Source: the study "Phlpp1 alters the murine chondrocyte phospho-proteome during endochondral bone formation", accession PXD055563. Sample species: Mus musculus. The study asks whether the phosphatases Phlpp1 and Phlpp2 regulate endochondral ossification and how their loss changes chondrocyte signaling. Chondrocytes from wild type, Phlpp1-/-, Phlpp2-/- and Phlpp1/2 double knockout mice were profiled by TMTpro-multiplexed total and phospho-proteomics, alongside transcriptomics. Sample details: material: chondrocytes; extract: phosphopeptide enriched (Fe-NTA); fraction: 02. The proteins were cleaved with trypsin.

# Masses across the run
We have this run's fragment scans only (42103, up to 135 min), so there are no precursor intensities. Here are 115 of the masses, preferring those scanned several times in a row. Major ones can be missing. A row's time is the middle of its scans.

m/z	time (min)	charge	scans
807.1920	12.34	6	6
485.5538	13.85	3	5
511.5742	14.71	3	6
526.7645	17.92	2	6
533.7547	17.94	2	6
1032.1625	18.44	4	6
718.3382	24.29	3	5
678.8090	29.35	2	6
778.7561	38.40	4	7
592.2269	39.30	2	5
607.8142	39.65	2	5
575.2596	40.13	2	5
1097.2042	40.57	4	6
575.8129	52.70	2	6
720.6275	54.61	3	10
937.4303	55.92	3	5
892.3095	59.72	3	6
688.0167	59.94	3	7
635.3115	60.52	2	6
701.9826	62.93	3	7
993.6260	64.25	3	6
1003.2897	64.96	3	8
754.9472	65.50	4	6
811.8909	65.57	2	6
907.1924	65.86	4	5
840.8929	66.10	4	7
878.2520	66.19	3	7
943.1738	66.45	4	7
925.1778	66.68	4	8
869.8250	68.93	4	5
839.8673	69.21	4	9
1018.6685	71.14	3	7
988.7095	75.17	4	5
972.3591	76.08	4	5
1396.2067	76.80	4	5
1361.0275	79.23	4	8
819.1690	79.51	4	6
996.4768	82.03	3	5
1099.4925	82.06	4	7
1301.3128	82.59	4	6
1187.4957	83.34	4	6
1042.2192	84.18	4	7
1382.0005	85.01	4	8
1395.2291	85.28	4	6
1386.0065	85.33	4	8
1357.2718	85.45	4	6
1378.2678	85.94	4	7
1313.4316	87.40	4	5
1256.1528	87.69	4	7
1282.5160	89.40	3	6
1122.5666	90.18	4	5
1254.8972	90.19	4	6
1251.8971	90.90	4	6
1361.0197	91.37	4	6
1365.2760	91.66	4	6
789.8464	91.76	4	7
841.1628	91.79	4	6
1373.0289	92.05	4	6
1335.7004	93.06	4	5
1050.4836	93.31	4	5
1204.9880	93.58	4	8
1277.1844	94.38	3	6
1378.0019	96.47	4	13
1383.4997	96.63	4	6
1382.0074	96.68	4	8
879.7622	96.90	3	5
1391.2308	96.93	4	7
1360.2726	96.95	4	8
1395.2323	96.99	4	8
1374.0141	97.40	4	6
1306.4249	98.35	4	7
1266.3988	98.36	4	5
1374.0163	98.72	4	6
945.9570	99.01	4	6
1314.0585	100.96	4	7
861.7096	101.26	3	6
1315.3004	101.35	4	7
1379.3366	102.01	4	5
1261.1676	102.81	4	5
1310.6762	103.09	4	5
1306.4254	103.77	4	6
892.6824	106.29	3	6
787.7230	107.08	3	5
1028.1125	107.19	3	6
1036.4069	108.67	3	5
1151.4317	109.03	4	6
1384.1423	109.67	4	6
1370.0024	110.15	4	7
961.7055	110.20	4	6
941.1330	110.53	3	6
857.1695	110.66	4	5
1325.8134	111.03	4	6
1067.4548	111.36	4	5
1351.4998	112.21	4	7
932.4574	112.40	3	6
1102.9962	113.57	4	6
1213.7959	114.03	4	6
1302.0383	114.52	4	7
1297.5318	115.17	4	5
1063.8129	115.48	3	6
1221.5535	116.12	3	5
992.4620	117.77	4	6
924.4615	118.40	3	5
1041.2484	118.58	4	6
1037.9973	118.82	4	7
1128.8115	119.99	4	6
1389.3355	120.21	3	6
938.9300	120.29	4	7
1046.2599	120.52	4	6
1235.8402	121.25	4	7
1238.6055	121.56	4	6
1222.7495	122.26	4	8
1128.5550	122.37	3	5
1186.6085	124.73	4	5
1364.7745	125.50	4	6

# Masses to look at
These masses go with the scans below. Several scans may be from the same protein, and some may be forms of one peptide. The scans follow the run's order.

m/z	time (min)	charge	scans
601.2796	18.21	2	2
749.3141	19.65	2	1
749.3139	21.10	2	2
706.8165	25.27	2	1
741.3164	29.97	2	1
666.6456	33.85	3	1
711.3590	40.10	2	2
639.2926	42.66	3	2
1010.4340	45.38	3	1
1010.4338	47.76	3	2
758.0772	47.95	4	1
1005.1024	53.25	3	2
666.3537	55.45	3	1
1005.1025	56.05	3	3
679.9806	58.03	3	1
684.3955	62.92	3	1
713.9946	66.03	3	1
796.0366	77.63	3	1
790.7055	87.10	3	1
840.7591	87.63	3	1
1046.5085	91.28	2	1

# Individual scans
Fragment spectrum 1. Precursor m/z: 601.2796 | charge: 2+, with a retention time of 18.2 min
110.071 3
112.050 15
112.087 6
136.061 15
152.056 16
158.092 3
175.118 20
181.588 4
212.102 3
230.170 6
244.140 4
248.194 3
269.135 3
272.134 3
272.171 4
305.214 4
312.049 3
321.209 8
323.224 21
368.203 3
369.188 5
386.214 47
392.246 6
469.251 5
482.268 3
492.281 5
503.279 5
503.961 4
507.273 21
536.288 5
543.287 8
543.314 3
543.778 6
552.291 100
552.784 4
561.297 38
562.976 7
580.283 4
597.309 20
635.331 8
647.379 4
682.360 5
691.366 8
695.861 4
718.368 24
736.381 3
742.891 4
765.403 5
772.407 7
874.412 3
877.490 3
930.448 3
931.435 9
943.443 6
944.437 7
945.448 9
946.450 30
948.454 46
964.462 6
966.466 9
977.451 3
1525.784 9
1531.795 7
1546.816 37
Annotation: {"y1": 175.12, "y3": 386.21, "b1": 392.25, "b2": 507.27, "b3": 635.33, "y1-NH3": 158.09, "y2-NH3": 272.13, "y3-H2O": 368.20, "y3-NH3": 369.19, "y4-H3PO4": 469.25, "y5-H3PO4": 597.31, "b4-H3PO4": 718.37, "prec-H3PO4(2+)": 552.29, "immonium R-NH3": 112.09, "cleaved tag": 305.21}
Peptide call: [TMTpro]-SDQT[Phospho]PNR
Assignment confidence: firm, 98%
Runners-up: none
Source protein: Zinc finger protein basonuclin-2 (Bnc2, Q8BMQ3)

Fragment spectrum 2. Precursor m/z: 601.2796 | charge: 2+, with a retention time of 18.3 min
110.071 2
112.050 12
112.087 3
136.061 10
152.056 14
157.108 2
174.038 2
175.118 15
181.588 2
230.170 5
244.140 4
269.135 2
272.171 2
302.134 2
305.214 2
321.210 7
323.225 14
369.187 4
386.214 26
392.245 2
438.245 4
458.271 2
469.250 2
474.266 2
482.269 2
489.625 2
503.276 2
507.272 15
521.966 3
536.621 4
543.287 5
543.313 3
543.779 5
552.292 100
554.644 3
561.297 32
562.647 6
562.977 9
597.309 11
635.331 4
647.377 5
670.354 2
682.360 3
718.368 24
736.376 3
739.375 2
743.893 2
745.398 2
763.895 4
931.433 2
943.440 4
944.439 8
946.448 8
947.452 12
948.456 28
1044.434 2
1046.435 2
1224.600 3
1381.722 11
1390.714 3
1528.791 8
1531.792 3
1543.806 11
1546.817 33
Same precursor as scan 1 and at about the same time. Shared peaks include that scan's b1, b2, b3, y1 and y3.
Annotation: {"y1": 175.12, "y3": 386.21, "b1": 392.25, "b2": 507.27, "b3": 635.33, "y1-H2O": 157.11, "y3-NH3": 369.19, "y4-H3PO4": 469.25, "y5-H3PO4": 597.31, "b4-H3PO4": 718.37, "prec-H3PO4(2+)": 552.29, "immonium R-NH3": 112.09, "cleaved tag": 305.21}
Peptide call: [TMTpro]-SDQT[Phospho]PNR
Assignment confidence: good, 95%
Runners-up: none
Source protein: Zinc finger protein basonuclin-2 (Bnc2, Q8BMQ3)

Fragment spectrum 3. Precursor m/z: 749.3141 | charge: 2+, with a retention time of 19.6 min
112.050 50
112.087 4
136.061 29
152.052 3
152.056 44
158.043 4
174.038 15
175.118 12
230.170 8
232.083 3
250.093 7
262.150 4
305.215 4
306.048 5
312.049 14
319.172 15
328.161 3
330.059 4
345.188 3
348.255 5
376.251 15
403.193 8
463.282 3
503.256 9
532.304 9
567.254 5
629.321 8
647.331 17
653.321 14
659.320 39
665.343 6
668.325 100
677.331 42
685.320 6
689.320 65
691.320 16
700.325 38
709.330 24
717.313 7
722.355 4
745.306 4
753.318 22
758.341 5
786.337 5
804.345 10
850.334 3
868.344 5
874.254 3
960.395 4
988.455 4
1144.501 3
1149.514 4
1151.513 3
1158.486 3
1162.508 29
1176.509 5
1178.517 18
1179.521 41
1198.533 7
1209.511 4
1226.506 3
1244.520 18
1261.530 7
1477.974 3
Annotation: {"y1": 175.12, "y2": 262.15, "y5": 567.25, "y7": 753.32, "y8": 868.34, "b1": 376.25, "b2": 463.28, "b4": 745.31, "y3-CH4SO": 345.19, "y5-CH4SO": 503.26, "y7-CH4SO": 689.32, "y8-CH4SO": 804.35, "y8-H2O": 850.33, "b3-H3PO4": 532.30, "b4-H3PO4": 647.33, "a1": 348.26, "a4": 717.31, "prec-H3PO4(2+)": 700.33, "immonium R-NH3": 112.09, "cleaved tag": 305.22}
Peptide call: [TMTpro]-ASS[Phospho]DGEGTM[Oxidation]SR
Assignment confidence: good, 90%
Runners-up: none
Source protein: Insulin receptor substrate 1 (Irs1, P35569)

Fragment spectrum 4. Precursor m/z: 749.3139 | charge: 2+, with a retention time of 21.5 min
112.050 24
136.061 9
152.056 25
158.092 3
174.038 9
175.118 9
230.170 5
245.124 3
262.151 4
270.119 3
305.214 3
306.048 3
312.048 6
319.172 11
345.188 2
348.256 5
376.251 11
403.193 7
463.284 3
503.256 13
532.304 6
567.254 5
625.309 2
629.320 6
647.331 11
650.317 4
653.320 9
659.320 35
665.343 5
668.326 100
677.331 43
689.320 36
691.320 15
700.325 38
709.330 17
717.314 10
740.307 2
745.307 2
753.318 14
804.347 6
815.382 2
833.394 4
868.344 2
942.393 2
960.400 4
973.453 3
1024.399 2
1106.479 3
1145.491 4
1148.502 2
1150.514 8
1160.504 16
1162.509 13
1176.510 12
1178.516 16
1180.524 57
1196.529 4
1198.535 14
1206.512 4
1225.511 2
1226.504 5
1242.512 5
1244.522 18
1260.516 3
Same precursor as scan 3, but 2 min later. Shared peaks include that scan's b1, b2, b4, y1, y2, y5, y7 and y8.
Annotation: {"y1": 175.12, "y2": 262.15, "y5": 567.25, "y7": 753.32, "y8": 868.34, "b1": 376.25, "b2": 463.28, "b4": 745.31, "y1-NH3": 158.09, "y2-NH3": 245.12, "y3-CH4SO": 345.19, "y5-CH4SO": 503.26, "y7-CH4SO": 689.32, "y8-CH4SO": 804.35, "y10-H3PO4": 1024.40, "b3-H3PO4": 532.30, "b4-H3PO4": 647.33, "b6-H3PO4": 833.39, "a1": 348.26, "a4": 717.31, "prec-H3PO4(2+)": 700.33, "prec-H2O(2+)": 740.31, "cleaved tag": 305.21}
Peptide call: [TMTpro]-ASS[Phospho]DGEGTM[Oxidation]SR
Assignment confidence: good, 90%
Runners-up: none
Source protein: Insulin receptor substrate 1 (Irs1, P35569)

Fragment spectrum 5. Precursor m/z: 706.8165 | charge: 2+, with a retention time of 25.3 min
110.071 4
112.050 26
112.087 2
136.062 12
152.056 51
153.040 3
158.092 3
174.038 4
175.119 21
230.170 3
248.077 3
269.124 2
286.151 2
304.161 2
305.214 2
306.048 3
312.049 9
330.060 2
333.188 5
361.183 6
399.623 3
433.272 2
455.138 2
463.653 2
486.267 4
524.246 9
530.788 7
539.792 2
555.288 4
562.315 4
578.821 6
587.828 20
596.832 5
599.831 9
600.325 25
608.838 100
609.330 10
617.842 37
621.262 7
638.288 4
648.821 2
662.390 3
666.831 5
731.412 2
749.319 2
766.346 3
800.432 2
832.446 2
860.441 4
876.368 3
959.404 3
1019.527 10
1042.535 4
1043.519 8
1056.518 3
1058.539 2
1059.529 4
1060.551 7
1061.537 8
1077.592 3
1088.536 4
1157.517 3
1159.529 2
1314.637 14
Annotation: {"y1": 175.12, "y2": 304.16, "b3": 662.39, "y1-NH3": 158.09, "y2-H2O": 286.15, "y4-H3PO4": 486.27, "b4-H3PO4": 731.41, "immonium R-NH3": 112.09, "cleaved tag": 305.21}
Peptide call: [TMTpro]-SNRS[Phospho]S[Phospho]IER
Assignment confidence: good, 85%
Runners-up: none
Source protein: Arginine/serine-rich protein PNISR (Pnisr, A2AJT4)

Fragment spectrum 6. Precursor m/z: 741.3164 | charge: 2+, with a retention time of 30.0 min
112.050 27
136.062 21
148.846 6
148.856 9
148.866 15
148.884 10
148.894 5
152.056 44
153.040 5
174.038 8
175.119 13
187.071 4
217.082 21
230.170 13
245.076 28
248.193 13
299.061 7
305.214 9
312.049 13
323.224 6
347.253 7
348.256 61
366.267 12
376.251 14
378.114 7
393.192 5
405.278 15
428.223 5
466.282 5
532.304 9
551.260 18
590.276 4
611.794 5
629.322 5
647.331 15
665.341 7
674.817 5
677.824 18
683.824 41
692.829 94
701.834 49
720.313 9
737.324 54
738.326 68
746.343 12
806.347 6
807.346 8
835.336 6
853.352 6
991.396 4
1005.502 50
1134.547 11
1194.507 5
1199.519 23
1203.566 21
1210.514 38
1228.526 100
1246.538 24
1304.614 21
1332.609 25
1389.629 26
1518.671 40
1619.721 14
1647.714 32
Against scan 4, this peptide measures about 15.99 Da lighter. Recurring here: scan 4's b1 and y1. Moved by the same mass: scan 4's y5 to 551.26, y7 to 737.32.
Annotation: {"y1": 175.12, "y3": 393.19, "y5": 551.26, "y7": 737.32, "b1": 376.25, "b3-H3PO4": 532.30, "b4-H3PO4": 647.33, "a1": 348.26, "cleaved tag": 305.21}
Peptide call: [TMTpro]-ASS[Phospho]DGEGTMSR
Assignment confidence: tentative, 55%
Runners-up: [TMTpro]-AS[Phospho]SDGEGTMSR [speculative, 30%]
Source protein: Insulin receptor substrate 1 (Irs1, P35569)

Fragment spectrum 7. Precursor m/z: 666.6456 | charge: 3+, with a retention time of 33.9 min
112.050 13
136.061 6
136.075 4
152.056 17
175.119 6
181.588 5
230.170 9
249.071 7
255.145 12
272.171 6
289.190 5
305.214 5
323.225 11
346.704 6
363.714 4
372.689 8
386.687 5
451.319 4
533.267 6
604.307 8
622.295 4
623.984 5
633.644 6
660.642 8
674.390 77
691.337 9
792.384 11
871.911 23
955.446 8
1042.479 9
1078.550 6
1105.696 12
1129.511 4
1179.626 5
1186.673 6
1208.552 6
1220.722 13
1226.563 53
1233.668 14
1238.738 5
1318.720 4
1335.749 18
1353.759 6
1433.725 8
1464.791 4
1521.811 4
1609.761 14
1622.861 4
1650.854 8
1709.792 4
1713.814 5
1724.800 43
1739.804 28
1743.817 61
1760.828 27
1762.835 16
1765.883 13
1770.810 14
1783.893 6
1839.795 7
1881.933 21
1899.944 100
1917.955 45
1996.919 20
Annotation: {"y1": 175.12, "y2": 272.17, "y5": 533.27, "y6": 604.31, "y7": 691.34, "y8": 792.38, "y9": 955.45, "y10": 1042.48, "y11": 1129.51, "y12": 1226.56, "b4(2+)": 386.69, "y2-NH3": 255.15, "y12-H2O": 1208.55, "b4-H3PO4": 674.39, "prec-H2O(3+)": 660.64, "immonium Y": 136.08, "cleaved tag": 305.21}
Peptide call: [TMTpro]-SRGS[Phospho]PSSYTSASSSPR
Assignment confidence: good, 85%
Runners-up: [TMTpro]-S[Phospho]RGSPSSYTSASSSPR [speculative, 15%]
Source protein: Epsin-3 (Epn3, Q91W69)

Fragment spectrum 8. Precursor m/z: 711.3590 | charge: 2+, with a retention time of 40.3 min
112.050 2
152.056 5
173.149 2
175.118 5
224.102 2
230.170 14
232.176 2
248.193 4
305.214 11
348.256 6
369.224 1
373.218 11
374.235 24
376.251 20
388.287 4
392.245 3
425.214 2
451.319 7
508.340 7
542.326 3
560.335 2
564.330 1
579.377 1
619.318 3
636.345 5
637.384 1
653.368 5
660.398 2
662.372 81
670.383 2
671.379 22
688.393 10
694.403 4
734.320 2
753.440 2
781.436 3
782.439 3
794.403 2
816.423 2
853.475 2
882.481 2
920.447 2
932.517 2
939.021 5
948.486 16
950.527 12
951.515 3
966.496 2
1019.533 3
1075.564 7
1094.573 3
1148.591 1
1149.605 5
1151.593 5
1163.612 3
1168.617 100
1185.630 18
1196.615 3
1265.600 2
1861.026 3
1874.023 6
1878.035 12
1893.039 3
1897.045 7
Annotation: {"y1": 175.12, "y3": 373.22, "y6": 734.32, "b1": 376.25, "b3": 560.34, "b4": 688.39, "y6-H3PO4": 636.35, "y9-H3PO4": 948.49, "b3-H2O": 542.33, "b4-H2O": 670.38, "b7-H3PO4": 951.52, "a1": 348.26, "a4": 660.40, "prec-H3PO4(2+)": 662.37, "cleaved tag": 305.21}
Peptide call: [TMTpro]-APSQPPS[Phospho]PTR
Assignment confidence: firm, 99%
Runners-up: none
Source protein: Gem-associated protein 5 (Gemin5, E9PUU4)

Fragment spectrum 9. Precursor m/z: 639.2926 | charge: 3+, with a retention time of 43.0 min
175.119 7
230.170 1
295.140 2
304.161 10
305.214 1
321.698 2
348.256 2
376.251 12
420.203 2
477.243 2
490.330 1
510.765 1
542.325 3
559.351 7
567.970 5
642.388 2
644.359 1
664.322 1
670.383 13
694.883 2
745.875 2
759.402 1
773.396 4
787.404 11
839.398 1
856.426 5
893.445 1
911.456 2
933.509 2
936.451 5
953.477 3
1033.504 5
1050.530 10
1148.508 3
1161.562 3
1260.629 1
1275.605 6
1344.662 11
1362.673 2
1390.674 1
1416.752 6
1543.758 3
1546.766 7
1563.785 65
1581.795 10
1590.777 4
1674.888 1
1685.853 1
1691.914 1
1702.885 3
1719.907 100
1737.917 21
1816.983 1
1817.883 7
Annotation: {"y1": 175.12, "y2": 304.16, "y6": 787.40, "y9": 1148.51, "b1": 376.25, "y7-H3PO4": 856.43, "y8-H3PO4": 953.48, "y8-H3PO4(2+)": 477.24, "y9-H3PO4": 1050.53, "b3-H3PO4": 542.33, "b4-H3PO4": 670.38, "a1": 348.26, "cleaved tag": 305.21}
Peptide call: [TMTpro]-APS[Phospho]QPPS[Phospho]PTREER
Assignment confidence: firm, 98%
Runners-up: none
Source protein: Gem-associated protein 5 (Gemin5, E9PUU4)

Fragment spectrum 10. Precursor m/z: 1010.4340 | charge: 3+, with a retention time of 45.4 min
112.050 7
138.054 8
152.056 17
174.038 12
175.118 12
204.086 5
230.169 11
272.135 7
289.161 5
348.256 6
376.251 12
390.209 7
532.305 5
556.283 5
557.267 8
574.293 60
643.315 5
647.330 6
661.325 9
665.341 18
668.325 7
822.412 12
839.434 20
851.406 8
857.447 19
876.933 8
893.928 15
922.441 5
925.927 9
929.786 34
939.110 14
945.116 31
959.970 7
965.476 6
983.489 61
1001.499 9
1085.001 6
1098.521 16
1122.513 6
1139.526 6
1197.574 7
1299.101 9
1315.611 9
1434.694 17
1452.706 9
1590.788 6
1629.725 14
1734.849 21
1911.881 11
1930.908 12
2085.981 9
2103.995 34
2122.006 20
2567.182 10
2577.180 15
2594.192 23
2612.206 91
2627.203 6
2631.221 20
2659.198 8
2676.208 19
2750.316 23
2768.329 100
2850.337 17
Annotation: {"y1": 175.12, "y2": 289.16, "y3": 390.21, "y5": 574.29, "y6": 661.33, "y8": 857.45, "b1": 376.25, "b4": 665.34, "b6": 851.41, "y2-NH3": 272.14, "y5-H2O": 556.28, "y5-NH3": 557.27, "y6-H2O": 643.32, "y8-H2O": 839.43, "y10-H3PO4": 983.49, "y11-H3PO4": 1098.52, "y12-H3PO4": 1197.57, "y15-H3PO4": 1452.71, "b3-H2O": 532.31, "b4-H2O": 647.33, "b16-H3PO4(2+)": 925.93, "a1": 348.26}
Peptide call: [TMTpro]-ASSDGEGT[Phospho]M[Oxidation]SRPASVDGS[Phospho]PVSPSTNR
Assignment confidence: tentative, 55%
Runners-up: [TMTpro]-ASSDGEGTM[Oxidation]S[Phospho]RPASVDGS[Phospho]PVSPSTNR [speculative, 35%]
Source protein: Insulin receptor substrate 1 (Irs1, P35569)

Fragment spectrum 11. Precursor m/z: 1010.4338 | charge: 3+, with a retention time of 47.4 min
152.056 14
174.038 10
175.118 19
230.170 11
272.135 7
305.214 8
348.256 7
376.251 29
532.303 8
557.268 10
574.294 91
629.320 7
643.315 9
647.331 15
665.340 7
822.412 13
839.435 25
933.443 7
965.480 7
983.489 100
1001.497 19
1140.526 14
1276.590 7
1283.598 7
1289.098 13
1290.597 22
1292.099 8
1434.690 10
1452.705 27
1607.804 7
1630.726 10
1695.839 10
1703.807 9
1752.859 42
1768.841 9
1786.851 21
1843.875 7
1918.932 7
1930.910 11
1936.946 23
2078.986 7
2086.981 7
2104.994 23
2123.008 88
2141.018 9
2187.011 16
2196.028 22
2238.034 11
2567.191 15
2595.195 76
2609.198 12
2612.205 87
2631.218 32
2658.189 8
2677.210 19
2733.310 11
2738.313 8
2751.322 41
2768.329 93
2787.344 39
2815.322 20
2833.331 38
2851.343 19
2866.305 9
Annotation: {"y1": 175.12, "y5": 574.29, "b1": 376.25, "y2-NH3": 272.14, "y5-NH3": 557.27, "y6-H3PO4": 643.32, "y8-H3PO4": 839.44, "y10-H3PO4": 983.49, "y15-H3PO4": 1452.71, "y17-H3PO4": 1695.84, "y22-H3PO4": 2187.01, "b3-H3PO4": 532.30, "b4-H3PO4": 647.33, "a1": 348.26, "cleaved tag": 305.21}
Peptide call: [TMTpro]-ASS[Phospho]DGEGTM[Oxidation]SRPASVDGSPVS[Phospho]PSTNR
Assignment confidence: tentative, 50%
Runners-up: [TMTpro]-ASSDGEGT[Phospho]M[Oxidation]SRPASVDGSPVS[Phospho]PSTNR [speculative, 25%]; [TMTpro]-ASSDGEGTM[Oxidation]S[Phospho]RPASVDGSPVS[Phospho]PSTNR [speculative, 5%]
Source protein: Insulin receptor substrate 1 (Irs1, P35569)

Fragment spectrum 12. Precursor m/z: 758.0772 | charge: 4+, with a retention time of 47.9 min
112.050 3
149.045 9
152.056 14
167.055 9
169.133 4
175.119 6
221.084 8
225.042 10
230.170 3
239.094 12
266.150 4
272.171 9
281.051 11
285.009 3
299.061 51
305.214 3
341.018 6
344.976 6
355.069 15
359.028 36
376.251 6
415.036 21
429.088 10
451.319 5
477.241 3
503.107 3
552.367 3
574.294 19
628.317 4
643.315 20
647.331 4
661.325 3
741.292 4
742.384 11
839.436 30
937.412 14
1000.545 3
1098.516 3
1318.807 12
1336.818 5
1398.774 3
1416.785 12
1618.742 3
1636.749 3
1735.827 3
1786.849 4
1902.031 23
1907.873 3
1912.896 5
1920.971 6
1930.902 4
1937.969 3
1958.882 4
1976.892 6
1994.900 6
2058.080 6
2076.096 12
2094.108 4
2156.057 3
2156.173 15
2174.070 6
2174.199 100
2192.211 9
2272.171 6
Annotation: {"y1": 175.12, "y4": 477.24, "y5": 574.29, "y6": 741.29, "y8": 937.41, "b1": 376.25, "y6-H3PO4": 643.32, "y7-H3PO4": 742.38, "y8-H3PO4": 839.44, "y11-H3PO4": 1098.52, "b4-H3PO4": 647.33, "b14-H3PO4": 1636.75, "b15-H3PO4": 1735.83, "b17-H3PO4": 1907.87, "b18-H3PO4": 1994.90, "cleaved tag": 305.21}
Peptide call: [TMTpro]-ASS[Phospho]DGEGTM[Oxidation]SRPASVDGSPVS[Phospho]PSTNR
Assignment confidence: tentative, 45%
Runners-up: [TMTpro]-AS[Phospho]SDGEGTM[Oxidation]SRPASVDGSPVS[Phospho]PSTNR [speculative, 35%]
Source protein: Insulin receptor substrate 1 (Irs1, P35569), if the peptide is right

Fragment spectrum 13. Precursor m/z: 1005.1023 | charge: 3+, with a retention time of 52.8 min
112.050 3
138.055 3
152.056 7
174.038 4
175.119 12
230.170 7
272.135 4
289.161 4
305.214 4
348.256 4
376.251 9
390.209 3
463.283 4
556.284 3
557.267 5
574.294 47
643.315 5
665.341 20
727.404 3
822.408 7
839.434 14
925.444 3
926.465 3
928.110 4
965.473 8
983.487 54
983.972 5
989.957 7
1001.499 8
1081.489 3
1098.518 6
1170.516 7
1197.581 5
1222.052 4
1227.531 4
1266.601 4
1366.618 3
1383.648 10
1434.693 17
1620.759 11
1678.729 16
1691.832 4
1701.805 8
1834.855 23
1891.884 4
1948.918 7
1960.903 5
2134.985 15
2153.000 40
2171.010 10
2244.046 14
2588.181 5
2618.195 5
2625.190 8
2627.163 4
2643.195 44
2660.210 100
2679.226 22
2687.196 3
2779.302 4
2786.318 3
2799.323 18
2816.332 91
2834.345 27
Compared with scan 3, the neutral mass is about 1515.67 Da heavier. Recurring here: scan 3's b1, b2 and y1.
Annotation: {"y1": 175.12, "y2": 289.16, "y3": 390.21, "y5": 574.29, "b1": 376.25, "b2": 463.28, "b4": 665.34, "b11": 1383.65, "y2-NH3": 272.14, "y5-H2O": 556.28, "y5-NH3": 557.27, "y6-H3PO4": 643.32, "y8-H3PO4": 839.43, "y9-H3PO4": 926.47, "y10-H3PO4": 983.49, "y11-H3PO4": 1098.52, "y12-H3PO4": 1197.58, "b11-NH3": 1366.62, "b14-H3PO4": 1620.76, "b16-H3PO4": 1834.86, "b17-H3PO4": 1891.88, "b18-H3PO4(2+)": 989.96, "b24-H3PO4": 2627.16, "a1": 348.26, "cleaved tag": 305.21}
Peptide call: [TMTpro]-ASSDGEGTMSRPAS[Phospho]VDGSPVS[Phospho]PSTNR
Assignment confidence: firm, 99%
Runners-up: none
Source protein: Insulin receptor substrate 1 (Irs1, P35569)

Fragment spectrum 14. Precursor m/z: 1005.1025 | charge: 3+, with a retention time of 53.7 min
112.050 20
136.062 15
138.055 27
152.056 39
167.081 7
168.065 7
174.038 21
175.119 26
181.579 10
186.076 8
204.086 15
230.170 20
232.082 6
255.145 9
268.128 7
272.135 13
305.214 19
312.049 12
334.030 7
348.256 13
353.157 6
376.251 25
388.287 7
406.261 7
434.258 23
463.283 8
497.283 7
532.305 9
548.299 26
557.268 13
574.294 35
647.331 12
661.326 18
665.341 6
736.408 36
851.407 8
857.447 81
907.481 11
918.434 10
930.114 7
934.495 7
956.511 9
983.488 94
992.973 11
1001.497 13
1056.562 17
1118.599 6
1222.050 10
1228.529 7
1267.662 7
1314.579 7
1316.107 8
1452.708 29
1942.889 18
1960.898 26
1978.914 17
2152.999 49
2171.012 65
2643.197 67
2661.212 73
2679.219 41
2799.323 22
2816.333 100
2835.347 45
The same precursor as scan 13. A modification may sit on another residue here, which would move the fragments between the two sites. The peaks in common include scan 13's b1, b2, b4, y1 and y5.
Annotation: {"y1": 175.12, "y5": 574.29, "y6": 661.33, "y8": 857.45, "b1": 376.25, "b2": 463.28, "b4": 665.34, "b6": 851.41, "y2-NH3": 272.14, "y5-NH3": 557.27, "y10-H3PO4": 983.49, "y15-H3PO4": 1452.71, "b3-H2O": 532.31, "b4-H2O": 647.33, "a1": 348.26, "cleaved tag": 305.21}
Peptide call: [TMTpro]-ASSDGEGT[Phospho]MSRPASVDGS[Phospho]PVSPSTNR
Assignment confidence: tentative, 50%
Runners-up: [TMTpro]-ASSDGEGTMS[Phospho]RPASVDGS[Phospho]PVSPSTNR [speculative, 15%]; [TMTpro]-ASS[Phospho]DGEGTMSRPASVDGS[Phospho]PVSPSTNR [speculative, 10%]; [TMTpro]-ASSDGEGT[Phospho]MSRPAS[Phospho]VDGSPVSPSTNR [speculative, 5%]
Source protein: Insulin receptor substrate 1 (Irs1, P35569)

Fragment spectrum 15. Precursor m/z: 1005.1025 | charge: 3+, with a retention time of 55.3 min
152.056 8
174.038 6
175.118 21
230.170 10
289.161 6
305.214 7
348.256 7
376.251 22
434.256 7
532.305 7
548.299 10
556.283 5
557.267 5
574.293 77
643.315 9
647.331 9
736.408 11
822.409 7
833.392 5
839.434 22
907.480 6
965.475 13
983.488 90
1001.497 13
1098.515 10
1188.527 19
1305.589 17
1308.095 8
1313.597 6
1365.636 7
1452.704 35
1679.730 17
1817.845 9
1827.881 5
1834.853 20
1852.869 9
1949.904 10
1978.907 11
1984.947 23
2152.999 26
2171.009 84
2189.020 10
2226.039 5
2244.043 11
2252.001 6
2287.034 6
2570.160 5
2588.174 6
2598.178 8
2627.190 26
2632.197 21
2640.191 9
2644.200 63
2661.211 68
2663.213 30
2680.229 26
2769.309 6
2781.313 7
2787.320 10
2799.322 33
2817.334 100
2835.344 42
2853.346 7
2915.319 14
Same precursor as scan 13, but 2 min later. A modification may sit on another residue here, which would move the fragments between the two sites. Recurring here: scan 13's b1, y1, y2 and y5.
Annotation: {"y1": 175.12, "y2": 289.16, "y5": 574.29, "b1": 376.25, "y5-H2O": 556.28, "y5-NH3": 557.27, "y6-H3PO4": 643.32, "y8-H3PO4": 839.43, "y10-H3PO4": 983.49, "y11-H3PO4": 1098.52, "y15-H3PO4": 1452.70, "y20-H3PO4": 1984.95, "y22-H3PO4": 2171.01, "y22-NH3": 2252.00, "b3-H3PO4": 532.31, "b4-H3PO4": 647.33, "b6-H3PO4": 833.39, "b11-H3PO4": 1365.64, "b16-H3PO4": 1834.85, "b18-H3PO4": 1978.91, "b24-H3PO4": 2627.19, "a1": 348.26, "cleaved tag": 305.21}
Peptide call: [TMTpro]-ASS[Phospho]DGEGTMSRPASVDGSPVS[Phospho]PSTNR
Assignment confidence: tentative, 60%
Runners-up: [TMTpro]-AS[Phospho]SDGEGTMSRPASVDGSPVS[Phospho]PSTNR [speculative, 30%]
Source protein: Insulin receptor substrate 1 (Irs1, P35569)

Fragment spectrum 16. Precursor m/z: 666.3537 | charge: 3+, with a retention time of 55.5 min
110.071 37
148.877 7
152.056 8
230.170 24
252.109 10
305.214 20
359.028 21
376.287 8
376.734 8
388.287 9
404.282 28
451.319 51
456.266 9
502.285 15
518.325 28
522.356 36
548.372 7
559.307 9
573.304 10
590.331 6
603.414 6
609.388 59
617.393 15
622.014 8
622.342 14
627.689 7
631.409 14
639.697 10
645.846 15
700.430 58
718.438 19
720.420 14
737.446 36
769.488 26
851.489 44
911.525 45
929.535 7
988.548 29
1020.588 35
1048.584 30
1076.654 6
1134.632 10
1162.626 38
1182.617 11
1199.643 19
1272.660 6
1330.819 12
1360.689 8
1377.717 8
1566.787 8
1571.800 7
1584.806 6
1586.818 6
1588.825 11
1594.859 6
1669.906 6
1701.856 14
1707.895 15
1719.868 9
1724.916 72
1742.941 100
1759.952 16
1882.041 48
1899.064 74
Annotation: {"y1": 451.32, "y2": 522.36, "y3": 609.39, "y4": 737.45, "y5": 851.49, "y6": 988.55, "y8": 1199.64, "b1": 404.28, "b2": 518.33, "b3": 631.41, "y4-NH3": 720.42, "y8-NH3": 1182.62, "b4-H3PO4": 700.43, "b6-H3PO4": 911.53, "b7-H3PO4": 1048.58, "b8-H3PO4": 1162.63, "b9-H3PO4(2+)": 645.85, "b10-H3PO4": 1377.72, "a1": 376.29, "a3": 603.41, "internal NH": 252.11, "immonium H": 110.07, "cleaved tag": 305.21}
Peptide call: [TMTpro]-VNLS[Phospho]PNHNQSAK[TMTpro]
Assignment confidence: firm, 99%
Runners-up: none
Source protein: Insulin receptor substrate 1 (Irs1, P35569)

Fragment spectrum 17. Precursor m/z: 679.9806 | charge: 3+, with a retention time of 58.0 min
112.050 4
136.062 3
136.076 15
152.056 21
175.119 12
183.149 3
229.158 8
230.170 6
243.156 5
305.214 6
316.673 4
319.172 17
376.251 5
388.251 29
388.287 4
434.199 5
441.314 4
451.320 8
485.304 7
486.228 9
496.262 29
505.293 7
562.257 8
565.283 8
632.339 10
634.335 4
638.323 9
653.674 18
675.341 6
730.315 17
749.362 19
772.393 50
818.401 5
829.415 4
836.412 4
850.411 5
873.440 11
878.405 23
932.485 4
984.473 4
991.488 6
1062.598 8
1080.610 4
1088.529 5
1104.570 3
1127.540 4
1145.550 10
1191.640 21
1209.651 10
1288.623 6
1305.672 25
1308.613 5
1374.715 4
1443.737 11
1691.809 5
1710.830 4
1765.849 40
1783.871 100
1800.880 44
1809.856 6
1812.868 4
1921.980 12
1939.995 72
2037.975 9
Annotation: {"y1": 175.12, "y3": 319.17, "y4": 434.20, "y5": 562.26, "y6": 675.34, "y7": 772.39, "y8": 873.44, "y10": 1088.53, "y11": 1145.55, "y12": 1308.61, "b1": 486.23, "b3": 730.32, "y9-NH3": 984.47, "y11-H2O": 1127.54, "b2-H3PO4": 485.30, "b3-H3PO4": 632.34, "b14-H3PO4": 1765.85, "immonium Y": 136.08, "cleaved tag": 305.21}
Peptide call: [TMTpro]-T[Phospho]PM[Oxidation]YGSQTPLQDGSR
Assignment confidence: firm, 99%
Runners-up: none
Source protein: Transcription elongation factor SPT5 (Supt5h, O55201)

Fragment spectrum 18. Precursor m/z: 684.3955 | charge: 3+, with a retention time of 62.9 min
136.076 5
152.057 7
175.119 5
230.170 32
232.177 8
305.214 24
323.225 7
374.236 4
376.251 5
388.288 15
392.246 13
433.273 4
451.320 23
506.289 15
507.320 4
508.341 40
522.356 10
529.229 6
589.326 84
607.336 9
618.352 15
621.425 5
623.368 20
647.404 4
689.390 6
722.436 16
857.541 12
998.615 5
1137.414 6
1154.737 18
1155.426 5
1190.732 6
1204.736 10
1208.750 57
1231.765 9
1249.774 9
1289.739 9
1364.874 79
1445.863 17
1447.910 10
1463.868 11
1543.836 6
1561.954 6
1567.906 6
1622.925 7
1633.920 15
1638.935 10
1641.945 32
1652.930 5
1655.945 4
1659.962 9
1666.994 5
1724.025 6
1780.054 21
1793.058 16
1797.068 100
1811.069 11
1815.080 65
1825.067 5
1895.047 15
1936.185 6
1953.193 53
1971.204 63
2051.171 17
Annotation: {"y1": 451.32, "y2": 508.34, "y3": 623.37, "y4": 722.44, "y5": 1154.74, "y7": 1364.87, "b1": 392.25, "b2": 506.29, "b8": 1543.84, "y8-H3PO4": 1447.91, "y9-H3PO4": 1561.95, "b3-H3PO4": 589.33, "b6-H3PO4": 1231.77, "b8-H3PO4": 1445.86, "prec": 2051.17, "internal K[TMTpro]VD": 647.40, "internal PIK[TMTpro]VD": 857.54, "cleaved tag": 305.21}
Peptide call: [TMTpro]-SNT[Phospho]PIK[TMTpro]VDGK[TMTpro]
Assignment confidence: firm, 99%
Runners-up: none
Source protein: Glucose-6-phosphate isomerase (Gpi, P06745)

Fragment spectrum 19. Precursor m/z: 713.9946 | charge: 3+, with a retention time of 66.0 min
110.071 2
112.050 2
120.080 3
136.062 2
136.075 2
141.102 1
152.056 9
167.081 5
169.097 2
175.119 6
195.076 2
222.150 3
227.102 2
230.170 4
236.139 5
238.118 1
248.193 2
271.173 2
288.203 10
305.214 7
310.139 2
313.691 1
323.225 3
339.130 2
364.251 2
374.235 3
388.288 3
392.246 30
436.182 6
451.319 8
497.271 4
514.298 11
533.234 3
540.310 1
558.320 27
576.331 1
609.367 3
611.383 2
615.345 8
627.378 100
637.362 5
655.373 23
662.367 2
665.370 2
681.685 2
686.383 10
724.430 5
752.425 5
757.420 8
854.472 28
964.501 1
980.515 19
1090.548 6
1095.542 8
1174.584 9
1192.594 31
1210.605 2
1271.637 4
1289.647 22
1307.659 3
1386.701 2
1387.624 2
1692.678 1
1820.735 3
Annotation: {"y1": 175.12, "y2": 288.20, "y4": 514.30, "y5": 615.35, "y6": 686.38, "y7": 757.42, "y8": 854.47, "y13": 1387.62, "b1": 392.25, "y2-NH3": 271.17, "y4-NH3": 497.27, "y10-H3PO4": 980.52, "y11-H3PO4": 1095.54, "y12-H3PO4": 1192.59, "y13-H3PO4": 1289.65, "y14-H3PO4": 1386.70, "b3-H3PO4": 558.32, "b4-H3PO4": 655.37, "b5-H3PO4": 752.43, "b7-H3PO4": 964.50, "a1": 364.25, "internal PA-CO": 141.10, "internal PA": 169.10, "internal PE": 227.10, "internal PPD": 310.14, "cleaved tag": 305.21}
Peptide call: [TMTpro]-SPS[Phospho]PPPDGS[Phospho]PAATPEIR
Assignment confidence: firm, 98%
Runners-up: none
Source protein: Myc box-dependent-interacting protein 1 (Bin1, O08539)

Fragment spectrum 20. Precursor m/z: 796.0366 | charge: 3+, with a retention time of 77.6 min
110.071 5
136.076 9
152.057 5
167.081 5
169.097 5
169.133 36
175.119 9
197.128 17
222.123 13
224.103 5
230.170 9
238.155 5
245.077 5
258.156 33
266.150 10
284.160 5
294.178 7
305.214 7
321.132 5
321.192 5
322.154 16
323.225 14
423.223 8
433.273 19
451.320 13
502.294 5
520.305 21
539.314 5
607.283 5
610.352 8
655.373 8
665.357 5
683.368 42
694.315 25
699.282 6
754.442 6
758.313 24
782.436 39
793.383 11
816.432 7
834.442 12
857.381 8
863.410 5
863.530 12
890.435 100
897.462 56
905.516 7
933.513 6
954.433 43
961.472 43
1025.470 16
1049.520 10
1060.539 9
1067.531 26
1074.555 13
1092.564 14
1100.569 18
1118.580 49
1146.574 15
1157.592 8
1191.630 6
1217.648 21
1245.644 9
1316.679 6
Annotation: {"y1": 175.12, "y2": 322.15, "y6": 758.31, "y7": 857.38, "y8": 954.43, "y9": 1025.47, "b1": 433.27, "b2": 520.31, "b3": 683.37, "b4": 782.44, "b5": 897.46, "y2-CH4SO": 258.16, "y5-CH4SO": 607.28, "y6-CH4SO": 694.32, "y7-CH4SO": 793.38, "y8-CH4SO": 890.44, "y9-CH4SO": 961.47, "y10-CH4SO": 1060.54, "y11-CH4SO": 1157.59, "b2-H2O": 502.29, "b3-H2O": 665.36, "b7-H3PO4": 1067.53, "a3": 655.37, "a4": 754.44, "internal PVS-H2O": 266.15, "internal PVS": 284.16, "immonium Y": 136.08, "cleaved tag": 305.21}
Peptide call: [TMTpro]-QSYVDTS[Phospho]PVAPVSYADM[Oxidation]R
Assignment confidence: fair, 80%
Runners-up: [TMTpro]-QSYVDT[Phospho]SPVAPVSYADM[Oxidation]R [speculative, 15%]
Source protein: Insulin receptor substrate 1 (Irs1, P35569)

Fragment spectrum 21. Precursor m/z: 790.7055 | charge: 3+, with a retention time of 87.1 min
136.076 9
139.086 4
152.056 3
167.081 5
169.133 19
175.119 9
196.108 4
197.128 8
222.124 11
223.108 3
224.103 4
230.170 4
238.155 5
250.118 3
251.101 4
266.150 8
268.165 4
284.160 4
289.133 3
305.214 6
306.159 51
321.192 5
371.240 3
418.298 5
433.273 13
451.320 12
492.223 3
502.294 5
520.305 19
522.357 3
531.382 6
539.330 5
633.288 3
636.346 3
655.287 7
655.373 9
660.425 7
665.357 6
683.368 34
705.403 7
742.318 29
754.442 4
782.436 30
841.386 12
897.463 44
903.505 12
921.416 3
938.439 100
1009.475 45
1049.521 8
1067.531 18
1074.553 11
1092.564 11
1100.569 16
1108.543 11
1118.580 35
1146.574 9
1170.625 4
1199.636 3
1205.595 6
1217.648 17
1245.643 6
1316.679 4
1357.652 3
Annotation: {"y1": 175.12, "y2": 306.16, "y4": 492.22, "y5": 655.29, "y6": 742.32, "y7": 841.39, "y8": 938.44, "y9": 1009.48, "y10": 1108.54, "y11": 1205.60, "b1": 433.27, "b2": 520.31, "b3": 683.37, "b4": 782.44, "b5": 897.46, "y2-NH3": 289.13, "y8-NH3": 921.42, "b2-H2O": 502.29, "b3-H2O": 665.36, "b7-H3PO4": 1067.53, "a3": 655.37, "a4": 754.44, "internal PV-CO": 169.13, "internal PV": 197.13, "internal SY-CO": 223.11, "internal SY": 251.10, "internal PVS-H2O": 266.15, "internal PVA": 268.17, "internal PVS": 284.16, "internal PVSYAD": 633.29, "immonium Y": 136.08, "cleaved tag": 305.21}
Peptide call: [TMTpro]-QSYVDTS[Phospho]PVAPVSYADMR
Assignment confidence: good, 85%
Runners-up: [TMTpro]-QSYVDT[Phospho]SPVAPVSYADMR [speculative, 15%]
Source protein: Insulin receptor substrate 1 (Irs1, P35569)

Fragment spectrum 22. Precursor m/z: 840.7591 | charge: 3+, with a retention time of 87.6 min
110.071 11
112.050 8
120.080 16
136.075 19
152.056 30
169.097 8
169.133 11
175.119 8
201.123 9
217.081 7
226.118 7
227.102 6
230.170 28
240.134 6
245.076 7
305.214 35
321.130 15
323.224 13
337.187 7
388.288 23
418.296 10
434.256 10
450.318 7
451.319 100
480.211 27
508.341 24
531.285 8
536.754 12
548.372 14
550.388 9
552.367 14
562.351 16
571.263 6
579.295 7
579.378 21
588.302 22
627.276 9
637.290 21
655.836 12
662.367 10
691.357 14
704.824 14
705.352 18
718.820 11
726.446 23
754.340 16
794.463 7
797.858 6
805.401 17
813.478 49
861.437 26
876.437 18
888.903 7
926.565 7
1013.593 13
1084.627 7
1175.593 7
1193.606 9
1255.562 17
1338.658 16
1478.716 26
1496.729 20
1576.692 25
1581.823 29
Annotation: {"y1": 451.32, "y2": 579.38, "y3": 726.45, "y4": 813.48, "y5": 926.57, "y6": 1013.59, "y7": 1084.63, "b5(2+)": 480.21, "b6(2+)": 536.75, "b8(2+)": 637.29, "b9(2+)": 718.82, "b10(2+)": 754.34, "b11(2+)": 797.86, "y2-NH3": 562.35, "b5-H3PO4": 861.44, "b7-H3PO4(2+)": 531.29, "b7-H2O(2+)": 571.26, "b8-H3PO4": 1175.59, "b8-H2O": 1255.56, "b8-H3PO4(2+)": 588.30, "b9-H3PO4": 1338.66, "b10-H3PO4(2+)": 705.35, "b11-H3PO4": 1496.73, "b11-H2O": 1576.69, "b13-H2O(2+)": 888.90, "internal LS": 201.12, "internal ED-CO": 217.08, "internal ED": 245.08, "immonium F": 120.08, "immonium Y": 136.08, "cleaved tag": 305.21}
Peptide call: [TMTpro]-RSS[Phospho]EDLSNYASISFQK[TMTpro]
Assignment confidence: tentative, 55%
Runners-up: [TMTpro]-RS[Phospho]SEDLSNYASISFQK[TMTpro] [tentative, 45%]
Source protein: Insulin receptor substrate 1 (Irs1, P35569)

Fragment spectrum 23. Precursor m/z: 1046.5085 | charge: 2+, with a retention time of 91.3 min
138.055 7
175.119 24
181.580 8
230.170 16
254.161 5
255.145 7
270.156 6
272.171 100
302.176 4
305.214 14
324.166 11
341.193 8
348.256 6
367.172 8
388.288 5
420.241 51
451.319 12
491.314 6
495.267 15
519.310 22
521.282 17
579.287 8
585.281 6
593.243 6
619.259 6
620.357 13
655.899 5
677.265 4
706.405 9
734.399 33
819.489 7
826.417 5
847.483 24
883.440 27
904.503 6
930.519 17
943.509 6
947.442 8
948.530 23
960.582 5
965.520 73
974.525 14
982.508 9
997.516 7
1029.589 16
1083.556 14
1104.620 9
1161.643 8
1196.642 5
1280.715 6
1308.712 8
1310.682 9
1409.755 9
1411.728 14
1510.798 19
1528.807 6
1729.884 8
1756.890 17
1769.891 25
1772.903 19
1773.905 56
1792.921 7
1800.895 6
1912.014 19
Annotation: {"y1": 175.12, "y2": 272.17, "b1": 420.24, "b2": 519.31, "b3": 620.36, "b4": 734.40, "b5": 847.48, "b6": 948.53, "b8": 1104.62, "b9": 1161.64, "b10": 1308.71, "b11": 1409.76, "y2-H2O": 254.16, "y2-NH3": 255.15, "y3-H3PO4": 341.19, "y5-H3PO4": 585.28, "y5-CH4SO": 619.26, "y9-H3PO4": 947.44, "b6-H2O": 930.52, "b7-H2O": 1029.59, "a2": 491.31, "a4": 706.41, "a5": 819.49, "a10": 1280.72, "prec-H3PO4(2+)": 997.52, "cleaved tag": 305.21}
Peptide call: [TMTpro]-DVTNLTVGGFTPM[Oxidation]S[Phospho]PR
Assignment confidence: firm, 99%
Runners-up: none
Source protein: Transcription elongation factor SPT5 (Supt5h, O55201)

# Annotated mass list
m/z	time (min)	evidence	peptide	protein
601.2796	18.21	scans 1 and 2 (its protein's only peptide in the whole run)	[TMTpro]-SDQT[Phospho]PNR	Bnc2 (rests on one peptide)
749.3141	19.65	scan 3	[TMTpro]-ASS[Phospho]DGEGTM[Oxidation]SR	Irs1
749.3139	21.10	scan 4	[TMTpro]-ASS[Phospho]DGEGTM[Oxidation]SR	Irs1
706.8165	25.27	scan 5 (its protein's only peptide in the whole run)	[TMTpro]-SNRS[Phospho]S[Phospho]IER	Pnisr (rests on one peptide)
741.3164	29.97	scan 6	[TMTpro]-ASS[Phospho]DGEGTMSR (site uncertain)	Irs1
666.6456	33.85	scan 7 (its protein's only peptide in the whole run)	[TMTpro]-SRGS[Phospho]PSSYTSASSSPR (site uncertain)	Epn3 (rests on one peptide)
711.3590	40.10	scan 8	[TMTpro]-APSQPPS[Phospho]PTR	Gemin5
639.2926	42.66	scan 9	[TMTpro]-APS[Phospho]QPPS[Phospho]PTREER	Gemin5
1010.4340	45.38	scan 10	[TMTpro]-ASSDGEGT[Phospho]M[Oxidation]SRPASVDGS[Phospho]PVSPSTNR (site uncertain)	Irs1
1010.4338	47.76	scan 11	[TMTpro]-ASS[Phospho]DGEGTM[Oxidation]SRPASVDGSPVS[Phospho]PSTNR (site uncertain)	Irs1
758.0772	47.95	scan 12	[TMTpro]-ASS[Phospho]DGEGTM[Oxidation]SRPASVDGSPVS[Phospho]PSTNR (only a guess)	Irs1, if the peptide is right
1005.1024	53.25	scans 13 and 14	[TMTpro]-ASSDGEGTMSRPAS[Phospho]VDGSPVS[Phospho]PSTNR	Irs1
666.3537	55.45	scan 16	[TMTpro]-VNLS[Phospho]PNHNQSAK[TMTpro]	Irs1
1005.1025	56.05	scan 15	[TMTpro]-ASS[Phospho]DGEGTMSRPASVDGSPVS[Phospho]PSTNR (site uncertain)	Irs1
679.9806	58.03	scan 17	[TMTpro]-T[Phospho]PM[Oxidation]YGSQTPLQDGSR	Supt5h
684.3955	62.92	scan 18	[TMTpro]-SNT[Phospho]PIK[TMTpro]VDGK[TMTpro]	Gpi
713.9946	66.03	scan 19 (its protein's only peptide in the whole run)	[TMTpro]-SPS[Phospho]PPPDGS[Phospho]PAATPEIR	Bin1 (rests on one peptide)
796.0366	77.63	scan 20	[TMTpro]-QSYVDTS[Phospho]PVAPVSYADM[Oxidation]R (site uncertain)	Irs1
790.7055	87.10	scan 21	[TMTpro]-QSYVDTS[Phospho]PVAPVSYADMR (site uncertain)	Irs1
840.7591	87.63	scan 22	[TMTpro]-RSS[Phospho]EDLSNYASISFQK[TMTpro] (site uncertain)	Irs1
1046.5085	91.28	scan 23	[TMTpro]-DVTNLTVGGFTPM[Oxidation]S[Phospho]PR	Supt5h

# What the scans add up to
- Scans 3, 4, 6, 10, 11, 13, 14, 15, 16, 20, 21 and 22: 5 peptides of Insulin receptor substrate 1 (Irs1, P35569). These scans cover residues 323-348, 993-1010, 1071-1082 and 1212-1227 of its 1233 residues. Scan 12 may belong here too.
- Scans 8 and 9: 2 peptides of Gem-associated protein 5 (Gemin5, E9PUU4). These scans cover residues 1408-1420 of its 1503 residues.
- Scans 17 and 23: 2 peptides of Transcription elongation factor SPT5 (Supt5h, O55201). These scans cover residues 651-666 and 778-792 of its 1082 residues.